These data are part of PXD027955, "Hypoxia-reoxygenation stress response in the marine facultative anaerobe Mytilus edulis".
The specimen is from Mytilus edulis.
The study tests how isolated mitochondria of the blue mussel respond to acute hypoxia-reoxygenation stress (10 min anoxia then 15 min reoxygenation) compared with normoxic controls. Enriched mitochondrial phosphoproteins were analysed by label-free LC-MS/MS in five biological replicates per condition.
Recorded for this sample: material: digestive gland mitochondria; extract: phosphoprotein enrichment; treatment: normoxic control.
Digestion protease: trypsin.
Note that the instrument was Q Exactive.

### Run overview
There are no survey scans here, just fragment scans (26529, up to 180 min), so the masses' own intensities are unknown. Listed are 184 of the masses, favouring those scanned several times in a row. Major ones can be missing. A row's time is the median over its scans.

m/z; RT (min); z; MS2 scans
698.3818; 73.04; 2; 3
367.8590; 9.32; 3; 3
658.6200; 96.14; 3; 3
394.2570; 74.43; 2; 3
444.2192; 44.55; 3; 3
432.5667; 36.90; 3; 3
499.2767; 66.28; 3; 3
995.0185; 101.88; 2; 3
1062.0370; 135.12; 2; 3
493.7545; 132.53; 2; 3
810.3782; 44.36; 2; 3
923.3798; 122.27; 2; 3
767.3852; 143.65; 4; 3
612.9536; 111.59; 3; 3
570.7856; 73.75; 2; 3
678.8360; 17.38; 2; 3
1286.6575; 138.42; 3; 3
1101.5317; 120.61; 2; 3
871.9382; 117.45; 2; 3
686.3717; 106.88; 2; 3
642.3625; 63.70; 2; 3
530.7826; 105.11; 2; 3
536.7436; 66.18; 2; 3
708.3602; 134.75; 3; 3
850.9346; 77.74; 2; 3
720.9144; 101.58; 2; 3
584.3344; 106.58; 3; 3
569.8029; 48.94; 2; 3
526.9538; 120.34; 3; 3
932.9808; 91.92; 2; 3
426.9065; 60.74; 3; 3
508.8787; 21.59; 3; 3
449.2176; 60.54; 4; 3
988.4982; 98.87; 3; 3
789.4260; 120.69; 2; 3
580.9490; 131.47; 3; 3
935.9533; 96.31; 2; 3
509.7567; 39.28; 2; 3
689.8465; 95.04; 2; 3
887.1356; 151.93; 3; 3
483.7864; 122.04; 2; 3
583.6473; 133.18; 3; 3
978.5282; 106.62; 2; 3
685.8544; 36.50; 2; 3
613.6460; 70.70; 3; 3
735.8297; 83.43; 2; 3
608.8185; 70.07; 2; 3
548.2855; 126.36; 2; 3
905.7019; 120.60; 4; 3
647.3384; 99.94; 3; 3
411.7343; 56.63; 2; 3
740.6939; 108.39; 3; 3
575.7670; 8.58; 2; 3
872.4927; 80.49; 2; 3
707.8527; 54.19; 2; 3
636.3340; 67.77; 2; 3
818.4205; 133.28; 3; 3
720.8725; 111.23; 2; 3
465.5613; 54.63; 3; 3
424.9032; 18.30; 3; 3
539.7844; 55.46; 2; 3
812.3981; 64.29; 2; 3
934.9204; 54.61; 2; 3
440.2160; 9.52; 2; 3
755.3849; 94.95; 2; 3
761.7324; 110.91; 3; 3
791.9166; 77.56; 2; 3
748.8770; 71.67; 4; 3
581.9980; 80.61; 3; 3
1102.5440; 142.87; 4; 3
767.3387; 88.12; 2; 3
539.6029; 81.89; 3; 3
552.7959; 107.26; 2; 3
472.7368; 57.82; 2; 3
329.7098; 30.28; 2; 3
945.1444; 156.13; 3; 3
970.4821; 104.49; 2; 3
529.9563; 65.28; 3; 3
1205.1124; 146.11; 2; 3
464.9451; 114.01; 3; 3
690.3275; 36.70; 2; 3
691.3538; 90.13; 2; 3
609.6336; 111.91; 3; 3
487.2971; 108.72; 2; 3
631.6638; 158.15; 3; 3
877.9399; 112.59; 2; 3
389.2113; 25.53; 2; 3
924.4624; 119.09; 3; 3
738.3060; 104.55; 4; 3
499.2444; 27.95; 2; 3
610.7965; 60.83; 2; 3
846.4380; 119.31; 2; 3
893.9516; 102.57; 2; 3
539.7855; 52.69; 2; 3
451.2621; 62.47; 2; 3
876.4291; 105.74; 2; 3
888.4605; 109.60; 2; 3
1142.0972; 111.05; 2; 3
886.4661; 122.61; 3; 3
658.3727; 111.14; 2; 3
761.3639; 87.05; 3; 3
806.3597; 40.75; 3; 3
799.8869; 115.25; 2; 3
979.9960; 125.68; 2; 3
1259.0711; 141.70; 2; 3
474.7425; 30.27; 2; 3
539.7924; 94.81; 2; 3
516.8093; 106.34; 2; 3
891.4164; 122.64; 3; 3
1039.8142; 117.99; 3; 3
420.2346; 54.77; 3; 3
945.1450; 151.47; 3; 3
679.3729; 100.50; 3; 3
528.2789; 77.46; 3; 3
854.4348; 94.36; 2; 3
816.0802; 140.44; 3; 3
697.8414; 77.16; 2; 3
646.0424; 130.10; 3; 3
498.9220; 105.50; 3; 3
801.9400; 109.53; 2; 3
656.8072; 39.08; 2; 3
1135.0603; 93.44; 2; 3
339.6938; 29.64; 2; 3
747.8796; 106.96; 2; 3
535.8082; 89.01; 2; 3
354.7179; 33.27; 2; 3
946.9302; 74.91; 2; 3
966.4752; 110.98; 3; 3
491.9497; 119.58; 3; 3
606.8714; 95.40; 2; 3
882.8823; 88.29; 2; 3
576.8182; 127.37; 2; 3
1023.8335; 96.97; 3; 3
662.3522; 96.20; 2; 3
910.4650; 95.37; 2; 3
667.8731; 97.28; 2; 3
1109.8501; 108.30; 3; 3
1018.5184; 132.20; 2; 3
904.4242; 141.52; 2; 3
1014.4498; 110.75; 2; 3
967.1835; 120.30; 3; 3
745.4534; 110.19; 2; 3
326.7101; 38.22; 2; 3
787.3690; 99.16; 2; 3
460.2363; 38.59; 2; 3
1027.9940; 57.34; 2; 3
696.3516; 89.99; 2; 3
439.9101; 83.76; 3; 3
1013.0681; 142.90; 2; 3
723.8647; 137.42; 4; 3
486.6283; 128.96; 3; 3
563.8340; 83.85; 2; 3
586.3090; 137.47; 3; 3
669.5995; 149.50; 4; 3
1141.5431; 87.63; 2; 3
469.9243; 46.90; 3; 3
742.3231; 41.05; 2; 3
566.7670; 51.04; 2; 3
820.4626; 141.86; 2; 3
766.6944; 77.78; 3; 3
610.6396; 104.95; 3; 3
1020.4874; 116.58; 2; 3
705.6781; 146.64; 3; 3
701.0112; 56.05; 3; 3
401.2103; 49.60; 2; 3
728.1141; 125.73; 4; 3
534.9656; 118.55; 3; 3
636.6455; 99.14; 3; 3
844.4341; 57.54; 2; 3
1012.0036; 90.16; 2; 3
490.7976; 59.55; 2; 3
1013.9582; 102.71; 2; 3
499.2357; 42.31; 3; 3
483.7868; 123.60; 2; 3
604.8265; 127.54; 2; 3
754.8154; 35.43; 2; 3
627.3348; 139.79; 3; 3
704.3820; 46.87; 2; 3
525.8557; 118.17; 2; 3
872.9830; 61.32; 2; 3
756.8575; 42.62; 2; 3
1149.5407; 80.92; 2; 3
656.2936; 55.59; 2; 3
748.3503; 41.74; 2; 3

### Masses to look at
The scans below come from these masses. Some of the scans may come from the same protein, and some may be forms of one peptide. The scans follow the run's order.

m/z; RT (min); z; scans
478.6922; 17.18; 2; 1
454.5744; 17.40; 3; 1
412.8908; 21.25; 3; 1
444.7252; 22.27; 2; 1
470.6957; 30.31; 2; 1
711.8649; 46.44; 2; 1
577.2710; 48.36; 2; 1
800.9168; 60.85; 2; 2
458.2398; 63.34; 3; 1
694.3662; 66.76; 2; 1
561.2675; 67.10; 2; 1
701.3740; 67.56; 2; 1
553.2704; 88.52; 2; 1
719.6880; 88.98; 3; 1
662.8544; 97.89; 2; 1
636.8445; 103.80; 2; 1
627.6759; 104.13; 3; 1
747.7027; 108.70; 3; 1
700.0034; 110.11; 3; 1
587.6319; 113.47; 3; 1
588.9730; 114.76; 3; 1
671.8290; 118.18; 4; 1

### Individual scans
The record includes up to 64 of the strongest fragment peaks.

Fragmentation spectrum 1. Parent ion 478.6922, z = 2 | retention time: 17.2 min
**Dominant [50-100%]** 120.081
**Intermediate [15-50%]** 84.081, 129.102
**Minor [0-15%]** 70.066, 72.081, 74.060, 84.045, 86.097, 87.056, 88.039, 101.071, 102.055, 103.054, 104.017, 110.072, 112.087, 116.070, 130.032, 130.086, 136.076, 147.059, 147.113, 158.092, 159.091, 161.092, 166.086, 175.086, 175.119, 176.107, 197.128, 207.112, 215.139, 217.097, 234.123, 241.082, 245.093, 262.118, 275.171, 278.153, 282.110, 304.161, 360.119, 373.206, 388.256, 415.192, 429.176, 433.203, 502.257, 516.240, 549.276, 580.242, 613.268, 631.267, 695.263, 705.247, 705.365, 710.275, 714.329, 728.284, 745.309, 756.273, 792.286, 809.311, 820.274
Peaks accounted for: 175.119 = y1, 304.161 = y2, 433.203 = y3, 580.242 = y4, 695.263 = y5, 809.311 = y6, 262.118 = b2, 158.092 = y1-NH3, 415.192 = y3-H2O, 516.240 = y4-CH4SO, 282.110 = y4-NH3^2, 631.267 = y5-CH4SO, 745.309 = y6-CH4SO, 792.286 = y6-NH3, 245.093 = b2-NH3, 360.119 = b3-NH3, 234.123 = a2, 84.045 = imm(E-H2O), 87.056 = imm(N), 88.039 = imm(D), 102.055 = imm(E), 112.087 = imm(R-NH3), 120.081 = imm(F)
Ranked matches:
#1 FNDM(+15.99)EER	very strong

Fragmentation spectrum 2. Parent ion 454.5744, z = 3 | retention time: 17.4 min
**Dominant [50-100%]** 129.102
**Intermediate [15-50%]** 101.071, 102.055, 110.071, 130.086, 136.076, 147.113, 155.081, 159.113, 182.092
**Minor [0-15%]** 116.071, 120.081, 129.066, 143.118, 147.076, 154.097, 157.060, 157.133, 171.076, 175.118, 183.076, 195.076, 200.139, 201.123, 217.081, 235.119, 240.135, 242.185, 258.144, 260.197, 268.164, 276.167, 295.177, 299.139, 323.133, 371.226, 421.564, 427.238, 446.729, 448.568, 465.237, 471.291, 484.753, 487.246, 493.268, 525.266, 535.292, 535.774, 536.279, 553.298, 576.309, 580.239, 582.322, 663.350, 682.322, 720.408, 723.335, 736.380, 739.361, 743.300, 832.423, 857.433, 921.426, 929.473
Peaks accounted for: 147.113 = y1, 260.197 = y2, 535.292 = y4, 663.350 = y5, 921.426 = y7, 525.266 = y8^2, 129.102 = y1-H2O, 130.086 = y1-NH3, 242.185 = y2-H2O, 371.226 = y3-NH3, 471.291 = y4-CH4SO, 857.433 = y7-CH4SO, 493.268 = y8-CH4SO^2, 182.092 = b2-H2O, 183.076 = b2-NH3, 295.177 = b3-H2O, 553.298 = b5-NH3, 101.071 = a1, 448.568 = precursor-H2O^3, 102.055 = imm(E)
Ranked matches:
#1 QAIKEEQM(+15.99)QIK	very strong

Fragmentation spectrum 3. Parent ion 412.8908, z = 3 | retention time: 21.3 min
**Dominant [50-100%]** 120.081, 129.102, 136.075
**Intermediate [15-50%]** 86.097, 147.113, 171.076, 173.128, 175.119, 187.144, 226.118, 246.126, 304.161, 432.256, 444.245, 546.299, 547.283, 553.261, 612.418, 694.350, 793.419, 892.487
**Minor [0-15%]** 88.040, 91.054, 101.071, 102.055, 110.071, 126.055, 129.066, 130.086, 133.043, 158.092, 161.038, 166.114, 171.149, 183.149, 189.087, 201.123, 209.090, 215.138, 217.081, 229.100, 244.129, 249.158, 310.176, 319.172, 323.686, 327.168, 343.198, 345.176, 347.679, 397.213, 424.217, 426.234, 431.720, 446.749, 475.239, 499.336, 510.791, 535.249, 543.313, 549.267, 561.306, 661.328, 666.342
Peaks accounted for: 175.119 = y1, 304.161 = y2, 432.256 = y3, 547.283 = y4, 694.350 = y5, 347.679 = y5^2, 793.419 = y6, 397.213 = y6^2, 892.487 = y7, 446.749 = y7^2, 510.791 = y8^2, 217.081 = b2, 345.176 = b3, 444.245 = b4, 543.313 = b5, 158.092 = y1-NH3, 327.168 = b3-H2O, 426.234 = b4-H2O, 189.087 = a2, 343.198 = DKV internal, 88.040 = imm(D), 102.055 = imm(E), 120.081 = imm(F)
Ranked matches:
#1 TDKVVFDKER	very strong

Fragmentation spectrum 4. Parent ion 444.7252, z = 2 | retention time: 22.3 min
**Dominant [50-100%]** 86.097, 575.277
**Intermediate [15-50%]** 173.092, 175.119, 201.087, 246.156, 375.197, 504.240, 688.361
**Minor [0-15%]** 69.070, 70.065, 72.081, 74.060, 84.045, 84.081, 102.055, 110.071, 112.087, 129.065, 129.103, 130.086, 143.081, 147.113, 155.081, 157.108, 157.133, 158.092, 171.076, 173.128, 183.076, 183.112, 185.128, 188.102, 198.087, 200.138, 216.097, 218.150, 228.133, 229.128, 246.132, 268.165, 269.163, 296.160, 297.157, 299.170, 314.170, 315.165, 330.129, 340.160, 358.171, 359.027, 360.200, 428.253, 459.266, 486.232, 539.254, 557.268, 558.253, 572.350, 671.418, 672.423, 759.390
Peaks accounted for: 175.119 = y1, 246.156 = y2, 375.197 = y3, 504.240 = y4, 575.277 = y5, 688.361 = y6, 201.087 = b2, 314.170 = b3, 157.108 = y1-H2O, 158.092 = y1-NH3, 229.128 = y2-NH3, 358.171 = y3-NH3, 486.232 = y4-H2O, 557.268 = y5-H2O, 558.253 = y5-NH3, 183.076 = b2-H2O, 296.160 = b3-H2O, 102.055 = a1, 173.092 = a2, 157.133 = AI-CO internal, 185.128 = AI internal, 330.129 = AEE internal, 84.045 = imm(E-H2O), 86.097 = imm(L/I), 112.087 = imm(R-NH3)
Ranked matches:
#1 EAIAEEAR	very strong
Further peaks fit a co-eluting peptide: NTVIVQGR/2 at m/z 443.76, with 216.097 = b2, 315.165 = b3, 360.200 = y3, 459.266 = y4, 572.350 = y5, 671.418 = y6

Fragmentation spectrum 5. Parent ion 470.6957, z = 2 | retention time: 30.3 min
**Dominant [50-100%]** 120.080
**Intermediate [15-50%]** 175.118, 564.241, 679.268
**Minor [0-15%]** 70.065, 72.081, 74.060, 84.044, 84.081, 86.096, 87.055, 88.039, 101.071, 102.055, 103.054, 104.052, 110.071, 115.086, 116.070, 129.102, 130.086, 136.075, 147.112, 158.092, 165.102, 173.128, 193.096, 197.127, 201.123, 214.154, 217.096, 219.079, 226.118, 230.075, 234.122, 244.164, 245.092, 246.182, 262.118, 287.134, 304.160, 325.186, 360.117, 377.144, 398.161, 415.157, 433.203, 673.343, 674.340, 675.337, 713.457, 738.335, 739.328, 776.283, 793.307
Against scan 1, this peptide measures about 15.99 Da lighter. Shared peaks include that scan's b2, y1, y2 and y3. Moved by the same mass: scan 1's y4 to 564.241, y5 to 679.268, y6 to 793.307.
Peaks accounted for: 175.118 = y1, 304.160 = y2, 433.203 = y3, 564.241 = y4, 679.268 = y5, 793.307 = y6, 262.118 = b2, 377.144 = b3, 158.092 = y1-NH3, 287.134 = y2-NH3, 776.283 = y6-NH3, 245.092 = b2-NH3, 360.117 = b3-NH3, 234.122 = a2, 230.075 = ND internal, 84.044 = imm(E-H2O), 87.055 = imm(N), 88.039 = imm(D), 102.055 = imm(E), 104.052 = imm(M), 120.080 = imm(F)
Ranked matches:
#1 FNDMEER	very strong

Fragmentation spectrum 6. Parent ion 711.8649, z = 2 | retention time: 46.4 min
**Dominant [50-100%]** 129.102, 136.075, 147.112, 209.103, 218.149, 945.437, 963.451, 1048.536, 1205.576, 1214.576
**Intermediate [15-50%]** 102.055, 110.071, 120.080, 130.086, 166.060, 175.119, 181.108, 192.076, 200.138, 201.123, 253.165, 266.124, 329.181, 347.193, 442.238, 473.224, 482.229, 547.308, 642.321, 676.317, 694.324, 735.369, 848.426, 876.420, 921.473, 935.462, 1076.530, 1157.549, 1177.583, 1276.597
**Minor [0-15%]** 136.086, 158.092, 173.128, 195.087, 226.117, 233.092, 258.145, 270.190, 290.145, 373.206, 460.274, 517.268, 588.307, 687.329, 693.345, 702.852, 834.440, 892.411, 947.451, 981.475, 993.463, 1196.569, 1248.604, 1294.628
Peaks accounted for: 147.112 = y1, 218.149 = y2, 347.193 = y3, 460.274 = y4, 547.308 = y5, 981.475 = y9, 270.190 = b2, 442.238 = b4, 642.321 = b6, 876.420 = b8, 963.451 = b9, 482.229 = b9^2, 1076.530 = b10, 1205.576 = b11, 1276.597 = b12, 129.102 = y1-H2O, 130.086 = y1-NH3, 200.138 = y2-H2O, 201.123 = y2-NH3, 329.181 = y3-H2O, 693.345 = y6-NH3, 253.165 = b2-NH3, 945.437 = b9-H2O, 473.224 = b9-H2O^2, 848.426 = a8, 1048.536 = a10, 1177.583 = a11, 702.852 = precursor-H2O^2, 102.055 = imm(E), 136.075 = imm(Y)
Ranked matches:
#1 LRGDAEAYSIEAK	very strong

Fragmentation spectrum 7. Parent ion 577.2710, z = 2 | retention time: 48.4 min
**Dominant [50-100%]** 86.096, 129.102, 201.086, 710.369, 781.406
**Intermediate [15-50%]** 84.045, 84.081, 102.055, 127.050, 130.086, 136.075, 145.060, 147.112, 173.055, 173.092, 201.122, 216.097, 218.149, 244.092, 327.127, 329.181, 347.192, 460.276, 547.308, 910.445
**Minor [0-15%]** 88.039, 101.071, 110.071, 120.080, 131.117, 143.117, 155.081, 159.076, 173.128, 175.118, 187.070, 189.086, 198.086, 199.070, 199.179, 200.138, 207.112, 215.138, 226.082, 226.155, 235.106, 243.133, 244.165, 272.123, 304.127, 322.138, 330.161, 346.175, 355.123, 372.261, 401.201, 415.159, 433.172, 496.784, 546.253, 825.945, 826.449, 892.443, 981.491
Compared with scan 6, this peptide measures about 269.19 Da lighter. Recurring here: that scan's y1, y2, y3, y4, y5 and y9. Moved by the same mass: scan 6's b4 to 173.055 (b2 here).
Peaks accounted for: 147.112 = y1, 218.149 = y2, 347.192 = y3, 460.276 = y4, 547.308 = y5, 710.369 = y6, 781.406 = y7, 910.445 = y8, 981.491 = y9, 173.055 = b2, 244.092 = b3, 129.102 = y1-H2O, 130.086 = y1-NH3, 200.138 = y2-H2O, 201.122 = y2-NH3, 329.181 = y3-H2O, 330.161 = y3-NH3, 892.443 = y8-H2O, 226.082 = b3-H2O, 355.123 = b4-H2O, 145.060 = a2, 216.097 = a3, 159.076 = DA-CO internal, 173.092 = AE-CO internal, 187.070 = DA internal, 201.086 = AE internal, 207.112 = AY-CO internal, 215.138 = IE-CO internal, 235.106 = AY internal, 243.133 = IE internal, 272.123 = AEA internal, 304.127 = AYS-H2O internal, 322.138 = AYS internal, 401.201 = SIEA internal, 84.045 = imm(E-H2O), 84.081 = imm(K-NH3), 86.096 = imm(L/I), 88.039 = imm(D), 102.055 = imm(E), 136.075 = imm(Y)
Ranked matches:
#1 GDAEAYSIEAK	very strong

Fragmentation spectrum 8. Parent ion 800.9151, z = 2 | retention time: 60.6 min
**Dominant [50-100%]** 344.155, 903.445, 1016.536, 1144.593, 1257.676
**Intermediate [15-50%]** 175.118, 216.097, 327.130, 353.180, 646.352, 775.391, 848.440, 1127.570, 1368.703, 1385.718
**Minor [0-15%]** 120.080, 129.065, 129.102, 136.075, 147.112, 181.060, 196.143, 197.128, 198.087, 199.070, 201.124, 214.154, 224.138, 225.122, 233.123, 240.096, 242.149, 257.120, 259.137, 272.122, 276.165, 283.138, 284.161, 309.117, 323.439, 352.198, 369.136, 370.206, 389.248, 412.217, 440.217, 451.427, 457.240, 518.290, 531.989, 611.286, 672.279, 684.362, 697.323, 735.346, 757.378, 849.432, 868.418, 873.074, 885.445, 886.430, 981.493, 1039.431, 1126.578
Peaks accounted for: 175.118 = y1, 276.165 = y2, 389.248 = y3, 518.290 = y4, 646.352 = y5, 775.391 = y6, 903.445 = y7, 1016.536 = y8, 1144.593 = y9, 1257.676 = y10, 1385.718 = y11, 216.097 = b2, 344.155 = b3, 457.240 = b4, 259.137 = y2-NH3, 757.378 = y6-H2O, 885.445 = y7-H2O, 886.430 = y7-NH3, 1126.578 = y9-H2O, 1127.570 = y9-NH3, 1368.703 = y11-NH3, 684.362 = y11-H2O^2, 198.087 = b2-H2O, 199.070 = b2-NH3, 327.130 = b3-NH3, 440.217 = b4-NH3, 214.154 = QI-CO internal, 242.149 = QI internal, 370.206 = QQI internal
Ranked matches:
#1 SQQIQLQEQEITR	very strong

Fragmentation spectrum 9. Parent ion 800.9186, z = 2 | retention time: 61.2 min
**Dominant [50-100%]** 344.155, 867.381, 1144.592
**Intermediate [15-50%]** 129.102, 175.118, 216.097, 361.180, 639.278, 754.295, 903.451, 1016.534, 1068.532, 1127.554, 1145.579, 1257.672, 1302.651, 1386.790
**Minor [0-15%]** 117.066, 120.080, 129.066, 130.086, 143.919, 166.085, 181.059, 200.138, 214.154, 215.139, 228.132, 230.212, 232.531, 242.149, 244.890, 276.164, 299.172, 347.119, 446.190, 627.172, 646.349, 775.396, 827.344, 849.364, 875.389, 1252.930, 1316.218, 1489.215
Same precursor as scan 8. The peaks in common include scan 8's y1, y2, y5, y6, y7, y8, y9 and y10.
Peaks accounted for: 175.118 = y1, 276.164 = y2, 646.349 = y5, 775.396 = y6, 903.451 = y7, 1016.534 = y8, 1144.592 = y9, 1257.672 = y10, 216.097 = b2, 344.155 = b3
Ranked matches:
#1 SQQIQLQEQEITR	very strong

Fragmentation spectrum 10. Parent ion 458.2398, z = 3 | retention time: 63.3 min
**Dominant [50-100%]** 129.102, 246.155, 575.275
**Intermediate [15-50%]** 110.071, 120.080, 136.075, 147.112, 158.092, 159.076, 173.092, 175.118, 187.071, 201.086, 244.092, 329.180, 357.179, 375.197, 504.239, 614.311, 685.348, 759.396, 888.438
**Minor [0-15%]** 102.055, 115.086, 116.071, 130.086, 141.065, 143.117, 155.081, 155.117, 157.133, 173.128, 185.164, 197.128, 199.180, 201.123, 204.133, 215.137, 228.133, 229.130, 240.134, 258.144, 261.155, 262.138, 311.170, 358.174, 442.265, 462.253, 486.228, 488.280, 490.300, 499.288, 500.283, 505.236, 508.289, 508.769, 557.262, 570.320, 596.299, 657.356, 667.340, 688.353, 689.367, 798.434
Compared with scan 4, this peptide measures about 484.26 Da heavier. Shared peaks include scan 4's y1, y2, y3, y4, y5 and y6. Shifted by that mass: that scan's b2 to 685.348 (b7 here), b3 to 798.434 (b8 here).
Peaks accounted for: 175.118 = y1, 246.155 = y2, 375.197 = y3, 504.239 = y4, 575.275 = y5, 688.353 = y6, 759.396 = y7, 888.438 = y8, 508.769 = y9^2, 187.071 = b2, 244.092 = b3, 357.179 = b4, 614.311 = b6, 685.348 = b7, 798.434 = b8, 158.092 = y1-NH3, 229.130 = y2-NH3, 358.174 = y3-NH3, 486.228 = y4-H2O, 557.262 = y5-H2O, 596.299 = b6-H2O, 667.340 = b7-H2O, 159.076 = a2, 329.180 = a4, 657.356 = a7, 173.092 = EA-CO internal, 201.086 = EA internal, 240.134 = KE-H2O internal, 258.144 = KE internal, 442.265 = IKEA internal, 102.055 = imm(E)
Ranked matches:
#1 DAGIKEAIAEEAR	very strong

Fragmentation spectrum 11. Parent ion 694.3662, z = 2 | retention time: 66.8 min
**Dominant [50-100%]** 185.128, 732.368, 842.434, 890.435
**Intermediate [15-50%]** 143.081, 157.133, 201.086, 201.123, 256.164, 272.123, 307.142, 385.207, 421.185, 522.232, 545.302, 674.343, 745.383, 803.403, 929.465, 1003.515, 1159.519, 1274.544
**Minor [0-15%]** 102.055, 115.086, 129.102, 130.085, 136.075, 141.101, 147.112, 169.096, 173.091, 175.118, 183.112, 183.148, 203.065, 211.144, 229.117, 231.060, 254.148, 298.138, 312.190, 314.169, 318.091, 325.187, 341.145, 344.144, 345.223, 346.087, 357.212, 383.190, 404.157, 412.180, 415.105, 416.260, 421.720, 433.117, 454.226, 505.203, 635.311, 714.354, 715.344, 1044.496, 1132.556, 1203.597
Peaks accounted for: 147.112 = y1, 307.142 = y2, 421.185 = y3, 522.232 = y4, 635.311 = y5, 732.368 = y6, 803.403 = y7, 890.435 = y8, 1003.515 = y9, 1132.556 = y10, 1203.597 = y11, 185.128 = b2, 256.164 = b3, 385.207 = b4, 129.102 = y1-H2O, 130.085 = y1-NH3, 404.157 = y3-NH3, 505.203 = y4-NH3, 714.354 = y6-H2O, 715.344 = y6-NH3, 157.133 = a2, 357.212 = a4, 115.086 = AA-CO internal, 141.101 = AP-CO internal, 143.081 = AA internal, 169.096 = AP internal, 173.091 = AE-CO internal, 183.112 = IS-H2O internal, 183.148 = PL-CO internal, 201.086 = AE internal, 201.123 = IS internal, 211.144 = PL internal, 272.123 = AAE internal, 312.190 = PLT internal, 314.169 = AEI internal, 102.055 = imm(E)
Ranked matches:
#1 IAAEISAPLTNC(+57.02)K	very strong
Further peaks fit a co-eluting peptide: IDDDSPAEEAGLR/2 at m/z 694.32, with 175.118 = y1, 229.117 = b2, 344.144 = b3, 345.223 = y3, 416.260 = y4, 545.302 = y5, 674.343 = y6, 745.383 = y7, 842.434 = y8, 929.465 = y9, 1044.496 = y10, 1159.519 = y11, 1274.544 = y12

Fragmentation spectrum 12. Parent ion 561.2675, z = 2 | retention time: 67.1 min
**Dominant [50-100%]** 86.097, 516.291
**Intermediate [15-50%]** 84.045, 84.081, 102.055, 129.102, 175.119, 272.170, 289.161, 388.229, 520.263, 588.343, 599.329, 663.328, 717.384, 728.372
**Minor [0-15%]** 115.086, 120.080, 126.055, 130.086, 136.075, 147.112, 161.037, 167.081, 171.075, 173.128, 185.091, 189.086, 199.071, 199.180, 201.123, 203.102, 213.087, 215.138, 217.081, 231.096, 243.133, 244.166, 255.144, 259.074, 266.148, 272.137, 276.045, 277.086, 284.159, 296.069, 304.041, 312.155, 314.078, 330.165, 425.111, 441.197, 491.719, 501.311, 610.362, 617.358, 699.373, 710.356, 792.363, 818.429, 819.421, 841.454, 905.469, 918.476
Peaks accounted for: 175.119 = y1, 272.170 = y2, 516.291 = y4, 663.328 = y5, 792.363 = y6, 217.081 = b2, 330.165 = b3, 255.144 = y2-NH3, 599.329 = y5-CH4SO, 728.372 = y6-CH4SO, 841.454 = y7-CH4SO, 199.071 = b2-H2O, 312.155 = b3-H2O, 441.197 = b4-H2O, 102.055 = a1, 189.086 = a2, 173.128 = SL-CO internal, 201.123 = SL internal, 215.138 = LE-CO internal, 243.133 = LE internal, 259.074 = EM(+15.99)-H2O internal, 277.086 = EM(+15.99) internal, 84.045 = imm(E-H2O), 86.097 = imm(L/I), 120.080 = imm(F)
Ranked matches:
#1 ESLEM(+15.99)PFPR	very strong

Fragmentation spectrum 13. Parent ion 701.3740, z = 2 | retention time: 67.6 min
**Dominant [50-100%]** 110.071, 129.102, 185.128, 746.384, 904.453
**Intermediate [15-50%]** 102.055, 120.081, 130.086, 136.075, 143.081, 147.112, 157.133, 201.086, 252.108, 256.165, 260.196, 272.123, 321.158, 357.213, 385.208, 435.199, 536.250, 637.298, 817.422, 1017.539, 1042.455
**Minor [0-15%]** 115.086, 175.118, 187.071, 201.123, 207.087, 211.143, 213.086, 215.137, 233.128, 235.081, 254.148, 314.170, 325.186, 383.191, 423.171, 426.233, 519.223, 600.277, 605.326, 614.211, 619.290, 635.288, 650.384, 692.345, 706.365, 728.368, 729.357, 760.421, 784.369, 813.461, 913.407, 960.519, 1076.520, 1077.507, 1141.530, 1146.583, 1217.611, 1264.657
Against scan 11, this peptide measures about 14.02 Da heavier. Shared peaks include scan 11's b2, b3, b4 and y1. Moved by the same mass: scan 11's y2 to 321.158, y3 to 435.199, y4 to 536.250, y6 to 746.384, y7 to 817.422.
Peaks accounted for: 147.112 = y1, 321.158 = y2, 435.199 = y3, 536.250 = y4, 746.384 = y6, 817.422 = y7, 904.453 = y8, 1017.539 = y9, 1146.583 = y10, 1217.611 = y11, 185.128 = b2, 256.165 = b3, 385.208 = b4, 129.102 = y1-H2O, 130.086 = y1-NH3, 519.223 = y4-NH3, 728.368 = y6-H2O, 729.357 = y6-NH3, 157.133 = a2, 357.213 = a4, 115.086 = AA-CO internal, 143.081 = AA internal, 201.086 = AE internal, 201.123 = IS internal, 211.143 = PL internal, 215.137 = LT internal, 272.123 = AAE internal, 314.170 = AEI internal, 426.233 = PLTN internal, 600.277 = PLTNC(+71.04) internal, 102.055 = imm(E)
Ranked matches:
#1 IAAEISAPLTNC(+71.04)K	strong

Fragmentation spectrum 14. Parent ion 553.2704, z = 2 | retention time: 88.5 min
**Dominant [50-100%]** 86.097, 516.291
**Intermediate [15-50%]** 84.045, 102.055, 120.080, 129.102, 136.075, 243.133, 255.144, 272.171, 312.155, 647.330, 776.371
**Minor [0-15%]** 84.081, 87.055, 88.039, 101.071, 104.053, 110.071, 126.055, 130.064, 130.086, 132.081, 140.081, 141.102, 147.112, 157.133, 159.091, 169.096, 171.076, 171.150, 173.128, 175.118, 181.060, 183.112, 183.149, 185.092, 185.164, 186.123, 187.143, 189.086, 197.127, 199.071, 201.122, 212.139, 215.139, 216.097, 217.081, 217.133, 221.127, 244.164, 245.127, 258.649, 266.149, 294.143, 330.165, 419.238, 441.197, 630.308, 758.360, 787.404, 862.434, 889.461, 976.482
Against scan 12, the neutral mass is about 15.99 Da lighter. Shared peaks include scan 12's b2, b3, y1, y2 and y4. Shifted by that mass: scan 12's y5 to 647.330, y6 to 776.371.
Peaks accounted for: 175.118 = y1, 272.171 = y2, 419.238 = y3, 516.291 = y4, 258.649 = y4^2, 647.330 = y5, 776.371 = y6, 889.461 = y7, 976.482 = y8, 217.081 = b2, 330.165 = b3, 255.144 = y2-NH3, 630.308 = y5-NH3, 758.360 = y6-H2O, 199.071 = b2-H2O, 312.155 = b3-H2O, 441.197 = b4-H2O, 102.055 = a1, 189.086 = a2, 173.128 = SL-CO internal, 183.112 = SL-H2O internal, 201.122 = SL internal, 215.139 = LE-CO internal, 217.133 = PF-CO internal, 243.133 = LE internal, 245.127 = PF internal, 84.045 = imm(E-H2O), 86.097 = imm(L/I), 104.053 = imm(M), 120.080 = imm(F)
Ranked matches:
#1 ESLEMPFPR	very strong

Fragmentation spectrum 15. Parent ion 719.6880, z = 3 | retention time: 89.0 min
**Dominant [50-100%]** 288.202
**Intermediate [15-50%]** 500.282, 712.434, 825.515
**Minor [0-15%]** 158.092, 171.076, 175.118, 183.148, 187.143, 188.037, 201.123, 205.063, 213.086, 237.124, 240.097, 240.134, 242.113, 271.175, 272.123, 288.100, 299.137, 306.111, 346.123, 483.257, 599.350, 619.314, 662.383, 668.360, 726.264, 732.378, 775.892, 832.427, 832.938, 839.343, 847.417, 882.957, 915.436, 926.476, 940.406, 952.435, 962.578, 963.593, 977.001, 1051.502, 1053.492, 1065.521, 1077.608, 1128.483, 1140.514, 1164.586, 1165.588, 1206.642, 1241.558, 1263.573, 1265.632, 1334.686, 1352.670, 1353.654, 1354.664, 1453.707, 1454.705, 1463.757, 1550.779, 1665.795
Peaks accounted for: 175.118 = y1, 288.202 = y2, 500.282 = y4, 599.350 = y5, 712.434 = y6, 825.515 = y7, 962.578 = y8, 1077.608 = y9, 1206.642 = y10, 1463.757 = y12, 732.378 = y12^2, 1550.779 = y13, 775.892 = y13^2, 832.427 = y14^2, 882.957 = y15^2, 926.476 = y16^2, 977.001 = y17^2, 205.063 = b2, 306.111 = b3, 158.092 = y1-NH3, 271.175 = y2-NH3, 483.257 = y4-NH3, 242.113 = b3-CH4SO, 288.100 = b3-H2O, 201.123 = LS internal, 213.086 = PD internal
Ranked matches:
#1 GM(+15.99)TSTLSEQEDHILVPDLR	very strong

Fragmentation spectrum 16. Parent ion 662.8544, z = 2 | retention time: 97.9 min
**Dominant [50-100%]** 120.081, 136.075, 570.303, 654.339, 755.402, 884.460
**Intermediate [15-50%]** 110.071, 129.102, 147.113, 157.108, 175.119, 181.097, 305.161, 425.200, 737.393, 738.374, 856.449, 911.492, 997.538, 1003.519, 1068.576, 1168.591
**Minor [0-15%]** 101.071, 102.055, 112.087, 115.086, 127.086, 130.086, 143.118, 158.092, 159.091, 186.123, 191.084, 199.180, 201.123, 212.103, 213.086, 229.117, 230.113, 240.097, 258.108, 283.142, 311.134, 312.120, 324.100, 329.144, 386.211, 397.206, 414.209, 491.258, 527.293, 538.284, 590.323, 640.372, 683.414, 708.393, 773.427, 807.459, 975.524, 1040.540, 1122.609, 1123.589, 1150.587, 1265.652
Peaks accounted for: 175.119 = y1, 570.303 = y4, 911.492 = y7, 1040.540 = y8, 1168.591 = y9, 414.209 = b3, 527.293 = b4, 640.372 = b5, 755.402 = b6, 856.449 = b7, 1003.519 = b8, 1150.587 = b9, 157.108 = y1-H2O, 158.092 = y1-NH3, 305.161 = y2-NH3, 737.393 = b6-H2O, 738.374 = b6-NH3, 386.211 = a3, 975.524 = a8, 654.339 = precursor-NH3^2, 201.123 = LD-CO internal, 229.117 = LD internal, 101.071 = imm(Q), 102.055 = imm(E), 112.087 = imm(R-NH3), 120.081 = imm(F)
Ranked matches:
#1 RQELLDTFFR	very strong
Further peaks fit a co-eluting peptide: QEAIFFVAGTSR/2 at m/z 663.35, with 258.108 = b2, 329.144 = b3, 491.258 = y5, 590.323 = y6, 884.460 = y8, 997.538 = y9, 1068.576 = y10

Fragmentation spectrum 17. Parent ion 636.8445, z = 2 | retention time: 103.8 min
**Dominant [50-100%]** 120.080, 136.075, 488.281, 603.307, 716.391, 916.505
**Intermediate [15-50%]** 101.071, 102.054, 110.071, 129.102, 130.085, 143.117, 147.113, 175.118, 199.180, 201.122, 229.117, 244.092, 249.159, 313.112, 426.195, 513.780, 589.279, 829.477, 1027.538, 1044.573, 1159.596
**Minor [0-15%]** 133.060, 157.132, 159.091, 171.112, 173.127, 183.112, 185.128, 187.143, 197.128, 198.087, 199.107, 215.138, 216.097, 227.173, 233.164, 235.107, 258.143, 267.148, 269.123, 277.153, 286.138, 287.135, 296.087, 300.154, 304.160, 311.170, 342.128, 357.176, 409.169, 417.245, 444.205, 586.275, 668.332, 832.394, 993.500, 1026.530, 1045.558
Peaks accounted for: 175.118 = y1, 304.160 = y2, 417.245 = y3, 488.281 = y4, 603.307 = y5, 716.391 = y6, 829.477 = y7, 916.505 = y8, 1044.573 = y9, 1159.596 = y10, 229.117 = b2, 357.176 = b3, 444.205 = b4, 287.135 = y2-NH3, 586.275 = y5-NH3, 1027.538 = y9-NH3, 513.780 = y9-H2O^2, 426.195 = b4-H2O, 201.122 = a2, 157.132 = AI-CO internal, 185.128 = AI internal, 198.087 = QS-H2O internal, 199.180 = LI-CO internal, 216.097 = QS internal, 227.173 = LI internal, 244.092 = N(+0.98)Q internal, 300.154 = IDA internal, 101.071 = imm(Q), 102.054 = imm(E)
Ranked matches:
#1 IN(+0.98)QSLIDAIER	very strong

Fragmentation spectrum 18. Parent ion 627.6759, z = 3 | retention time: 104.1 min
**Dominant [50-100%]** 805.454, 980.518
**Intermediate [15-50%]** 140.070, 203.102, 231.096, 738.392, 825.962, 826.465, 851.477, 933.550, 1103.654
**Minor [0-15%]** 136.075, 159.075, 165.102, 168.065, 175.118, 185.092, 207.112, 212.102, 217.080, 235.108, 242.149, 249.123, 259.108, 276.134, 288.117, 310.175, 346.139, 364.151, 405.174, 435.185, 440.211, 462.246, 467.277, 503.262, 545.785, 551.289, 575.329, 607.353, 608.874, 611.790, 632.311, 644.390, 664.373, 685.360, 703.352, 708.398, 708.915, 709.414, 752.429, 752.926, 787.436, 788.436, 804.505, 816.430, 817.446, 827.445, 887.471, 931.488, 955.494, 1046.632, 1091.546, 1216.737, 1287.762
Peaks accounted for: 175.118 = y1, 607.353 = y5, 708.398 = y6, 805.454 = y7, 933.550 = y8, 467.277 = y8^2, 1046.632 = y9, 1103.654 = y10, 1216.737 = y11, 608.874 = y11^2, 1287.762 = y12, 644.390 = y12^2, 708.915 = y13^2, 752.429 = y14^2, 825.962 = y15^2, 231.096 = b2, 787.436 = y7-H2O, 788.436 = y7-NH3, 817.446 = y15-NH3^2, 203.102 = a2, 207.112 = FS-CO internal, 217.080 = SE internal, 235.108 = FS internal, 242.149 = ALG internal, 288.117 = SEA internal, 346.139 = EFS-H2O internal, 364.151 = EFS internal, 435.185 = FSEA internal, 709.414 = y13^2+i, 752.926 = y14^2+i, 826.465 = y15^2+i
Ranked matches:
#1 TEFSEALGLKPTSVFVR	very strong

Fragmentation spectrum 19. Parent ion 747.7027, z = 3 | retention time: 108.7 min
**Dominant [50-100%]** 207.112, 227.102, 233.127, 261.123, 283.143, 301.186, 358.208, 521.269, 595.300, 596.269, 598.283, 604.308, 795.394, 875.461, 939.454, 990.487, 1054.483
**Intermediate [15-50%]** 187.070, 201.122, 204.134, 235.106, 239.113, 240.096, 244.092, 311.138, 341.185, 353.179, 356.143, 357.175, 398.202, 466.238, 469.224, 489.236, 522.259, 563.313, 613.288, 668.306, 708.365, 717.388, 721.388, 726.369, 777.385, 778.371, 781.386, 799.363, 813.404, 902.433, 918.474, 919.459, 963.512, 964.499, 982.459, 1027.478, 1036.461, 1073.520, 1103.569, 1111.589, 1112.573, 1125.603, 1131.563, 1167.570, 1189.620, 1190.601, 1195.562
Peaks accounted for: 204.134 = y2, 301.186 = y3, 358.208 = y4, 521.269 = y5, 668.306 = y6, 781.386 = y7, 939.454 = y9, 1054.483 = y10, 1167.570 = y11, 613.288 = b5, 726.369 = b6, 813.404 = b7, 1073.520 = b9, 341.185 = y4-NH3, 604.308 = y6-CH4SO, 717.388 = y7-CH4SO, 875.461 = y9-CH4SO, 990.487 = y10-CH4SO, 1036.461 = y10-H2O, 1103.569 = y11-CH4SO, 239.113 = b2-H2O, 240.096 = b2-NH3, 353.179 = b3-NH3, 466.238 = b4-H2O, 596.269 = b5-NH3, 708.365 = b6-H2O, 795.394 = b7-H2O, 357.175 = LNE internal
Ranked matches:
#1 QQLNEISPYIDGTLM(+15.99)YGPGK via the M+1 peak	very strong

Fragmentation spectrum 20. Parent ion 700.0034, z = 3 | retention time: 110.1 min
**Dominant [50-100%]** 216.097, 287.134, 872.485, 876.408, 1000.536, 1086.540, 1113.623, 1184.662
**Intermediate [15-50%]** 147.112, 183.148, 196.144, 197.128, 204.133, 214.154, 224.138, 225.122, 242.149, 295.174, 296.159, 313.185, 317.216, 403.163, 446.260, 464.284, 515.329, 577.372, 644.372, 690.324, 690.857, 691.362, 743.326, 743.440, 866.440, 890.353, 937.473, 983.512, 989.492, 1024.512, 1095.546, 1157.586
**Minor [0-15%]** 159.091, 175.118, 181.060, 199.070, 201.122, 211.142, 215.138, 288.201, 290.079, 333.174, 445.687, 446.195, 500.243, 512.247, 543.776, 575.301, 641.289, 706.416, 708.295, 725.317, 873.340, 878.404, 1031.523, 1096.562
Peaks accounted for: 147.112 = y1, 204.133 = y2, 317.216 = y3, 464.284 = y4, 577.372 = y5, 706.416 = y6, 866.440 = y7, 937.473 = y8, 1024.512 = y9, 1095.546 = y10, 242.149 = b2, 500.243 = b5, 743.326 = b7, 224.138 = b2-H2O, 225.122 = b2-NH3, 725.317 = b7-H2O, 873.340 = b8-NH3, 214.154 = a2, 403.163 = C(+57.02)EL internal
Ranked matches:
#1 IQGSNQDM(+15.99)LASAC(+57.02)ELFLGK	very strong
Further peaks fit a co-eluting peptide: QLAPIWDELGEK/2 at m/z 699.87, with 313.185 = b3, 333.174 = y3, 446.260 = y4, 575.301 = y5, 690.324 = y6, 876.408 = y7, 989.492 = y8, 1086.540 = y9

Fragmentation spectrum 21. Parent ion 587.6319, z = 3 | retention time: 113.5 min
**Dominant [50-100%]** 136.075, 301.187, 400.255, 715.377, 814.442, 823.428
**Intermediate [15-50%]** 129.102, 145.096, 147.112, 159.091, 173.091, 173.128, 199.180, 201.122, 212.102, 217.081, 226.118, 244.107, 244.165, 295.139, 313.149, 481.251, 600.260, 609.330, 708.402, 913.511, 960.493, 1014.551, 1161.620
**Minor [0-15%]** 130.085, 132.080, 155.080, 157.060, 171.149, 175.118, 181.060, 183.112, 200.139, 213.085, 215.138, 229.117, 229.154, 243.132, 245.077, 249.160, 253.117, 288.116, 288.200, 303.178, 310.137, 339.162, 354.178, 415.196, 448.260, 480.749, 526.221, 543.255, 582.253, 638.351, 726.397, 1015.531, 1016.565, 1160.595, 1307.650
Peaks accounted for: 147.112 = y1, 244.165 = y2, 301.187 = y3, 400.255 = y4, 715.377 = y6, 814.442 = y7, 913.511 = y8, 1014.551 = y9, 1161.620 = y10, 173.091 = b2, 288.116 = b3, 600.260 = b6, 129.102 = y1-H2O, 130.085 = y1-NH3, 448.260 = y8-H2O^2, 155.080 = b2-H2O, 582.253 = b6-H2O, 145.096 = a2, 173.128 = TV-CO internal, 183.112 = TV-H2O internal, 201.122 = TV internal, 212.102 = PN internal, 213.085 = DP internal, 229.117 = VE internal, 295.139 = PNT-H2O internal, 313.149 = PNT internal, 415.196 = VEW internal, 159.091 = imm(W)
Ranked matches:
#1 TADPNTFTVVEWVGPK	very strong

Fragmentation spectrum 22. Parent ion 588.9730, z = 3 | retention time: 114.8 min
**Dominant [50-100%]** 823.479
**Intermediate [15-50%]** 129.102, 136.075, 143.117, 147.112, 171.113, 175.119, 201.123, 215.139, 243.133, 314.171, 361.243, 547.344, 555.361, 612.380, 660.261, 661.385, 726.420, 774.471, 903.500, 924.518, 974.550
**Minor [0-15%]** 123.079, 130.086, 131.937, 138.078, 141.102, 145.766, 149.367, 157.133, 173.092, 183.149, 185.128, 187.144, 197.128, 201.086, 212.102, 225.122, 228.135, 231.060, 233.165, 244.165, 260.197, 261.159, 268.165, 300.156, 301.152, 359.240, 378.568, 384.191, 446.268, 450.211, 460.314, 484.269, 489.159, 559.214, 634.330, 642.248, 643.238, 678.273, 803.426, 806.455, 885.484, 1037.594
Peaks accounted for: 147.112 = y1, 260.197 = y2, 361.243 = y3, 460.314 = y4, 547.344 = y5, 661.385 = y6, 774.471 = y7, 903.500 = y8, 974.550 = y9, 678.273 = b6, 129.102 = y1-H2O, 130.086 = y1-NH3, 489.159 = b4-NH3, 559.214 = b5-H2O, 660.261 = b6-H2O, 301.152 = NSV internal, 314.171 = IAE internal
Ranked matches:
#1 QFDDATIAEINSVTLK	very strong

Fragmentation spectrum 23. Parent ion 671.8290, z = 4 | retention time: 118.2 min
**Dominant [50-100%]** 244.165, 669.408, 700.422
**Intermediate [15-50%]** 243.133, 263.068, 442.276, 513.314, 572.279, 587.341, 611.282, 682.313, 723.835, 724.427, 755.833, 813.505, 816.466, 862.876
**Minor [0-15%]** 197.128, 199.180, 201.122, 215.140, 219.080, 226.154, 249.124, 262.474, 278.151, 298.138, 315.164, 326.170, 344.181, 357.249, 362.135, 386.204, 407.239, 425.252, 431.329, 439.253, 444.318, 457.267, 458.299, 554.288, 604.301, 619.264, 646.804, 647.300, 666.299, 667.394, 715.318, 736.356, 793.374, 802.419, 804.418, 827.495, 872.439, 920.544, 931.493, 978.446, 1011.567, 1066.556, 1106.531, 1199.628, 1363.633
Peaks accounted for: 244.165 = y2, 357.249 = y3, 458.299 = y4, 587.341 = y5, 700.422 = y6, 813.505 = y7, 315.164 = b3, 386.204 = b4, 572.279 = b5, 1106.531 = b9, 611.282 = b10^2, 646.804 = b11^2, 1363.633 = b12, 682.313 = b12^2, 755.833 = b13^2, 862.876 = b15^2, 226.154 = y2-H2O, 1011.567 = y9-CH4SO, 298.138 = b3-NH3, 197.128 = TL-H2O internal, 215.140 = TL internal, 219.080 = AM(+15.99) internal, 243.133 = LE internal, 263.068 = DM(+15.99) internal, 326.170 = LET-H2O internal, 344.181 = LET internal, 362.135 = M(+15.99)VD internal, 457.267 = ILET internal, 647.300 = b11^2+i
Ranked matches:
#1 KADAWKDYQDAAM(+15.99)VDM(+15.99)ILETLPK	very strong

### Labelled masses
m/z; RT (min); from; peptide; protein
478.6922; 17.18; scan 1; FNDM(+15.99)EER; NAD(P)H oxidase (H2O2-forming) (A0A8S3QDP3)
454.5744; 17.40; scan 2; QAIKEEQM(+15.99)QIK; FLOT (A0A8S3UFP1)
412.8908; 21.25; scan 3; TDKVVFDKER; NAD(P)H oxidase (H2O2-forming) (A0A8S3QDP3)
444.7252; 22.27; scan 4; EAIAEEAR; FLOT (A0A8S3UFP1)
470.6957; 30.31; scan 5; FNDMEER; NAD(P)H oxidase (H2O2-forming) (A0A8S3QDP3)
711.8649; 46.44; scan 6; LRGDAEAYSIEAK; FLOT (A0A8S3UFP1)
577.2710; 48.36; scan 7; GDAEAYSIEAK; FLOT (A0A8S3UFP1)
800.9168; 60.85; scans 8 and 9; SQQIQLQEQEITR; FLOT (A0A8S3UFP1)
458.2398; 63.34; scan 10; DAGIKEAIAEEAR; FLOT (A0A8S3UFP1)
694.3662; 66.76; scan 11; IAAEISAPLTNC(+57.02)K; FLOT (A0A8S3UFP1)
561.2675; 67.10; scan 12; ESLEM(+15.99)PFPR; NAD(P)H oxidase (H2O2-forming) (A0A8S3QDP3)
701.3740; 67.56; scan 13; IAAEISAPLTNC(+71.04)K; FLOT (A0A8S3UFP1)
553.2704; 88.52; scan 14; ESLEMPFPR; NAD(P)H oxidase (H2O2-forming) (A0A8S3QDP3)
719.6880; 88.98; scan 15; GM(+15.99)TSTLSEQEDHILVPDLR; NAD(P)H oxidase (H2O2-forming) (A0A8S3QDP3)
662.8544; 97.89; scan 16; RQELLDTFFR; NAD(P)H oxidase (H2O2-forming) (A0A8S3QDP3)
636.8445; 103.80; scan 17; IN(+0.98)QSLIDAIER; NAD(P)H oxidase (H2O2-forming) (A0A8S3QDP3)
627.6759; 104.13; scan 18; TEFSEALGLKPTSVFVR; NAD(P)H oxidase (H2O2-forming) (A0A8S3QDP3)
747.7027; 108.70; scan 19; QQLNEISPYIDGTLM(+15.99)YGPGK via the M+1 peak; NAD(P)H oxidase (H2O2-forming) (A0A8S3QDP3)
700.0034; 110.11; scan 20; IQGSNQDM(+15.99)LASAC(+57.02)ELFLGK; FLOT (A0A8S3UFP1)
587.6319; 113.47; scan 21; TADPNTFTVVEWVGPK; NAD(P)H oxidase (H2O2-forming) (A0A8S3QDP3)
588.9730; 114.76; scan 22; QFDDATIAEINSVTLK; NAD(P)H oxidase (H2O2-forming) (A0A8S3QDP3)
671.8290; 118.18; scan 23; KADAWKDYQDAAM(+15.99)VDM(+15.99)ILETLPK; FLOT (A0A8S3UFP1)

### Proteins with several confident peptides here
- Scans 1, 3, 5, 12, 14, 15, 16, 17, 18, 19, 21 and 22: 10 peptides of NAD(P)H oxidase (H2O2-forming) (MEDL_7909, A0A8S3QDP3). These scans cover residues 135-143, 159-178, 416-434, 491-501, 562-577, 685-700, 705-714, 769-775, 813-822 and 858-874 of its 1571 residues.
- Scans 2, 4, 6, 7, 8, 9, 10, 11, 13, 20 and 23: 9 peptides of FLOT (MEDL_56872, A0A8S3UFP1). These scans cover residues 68-86, 213-225, 274-284, 289-301, 345-357 and 368-403 of its 453 residues.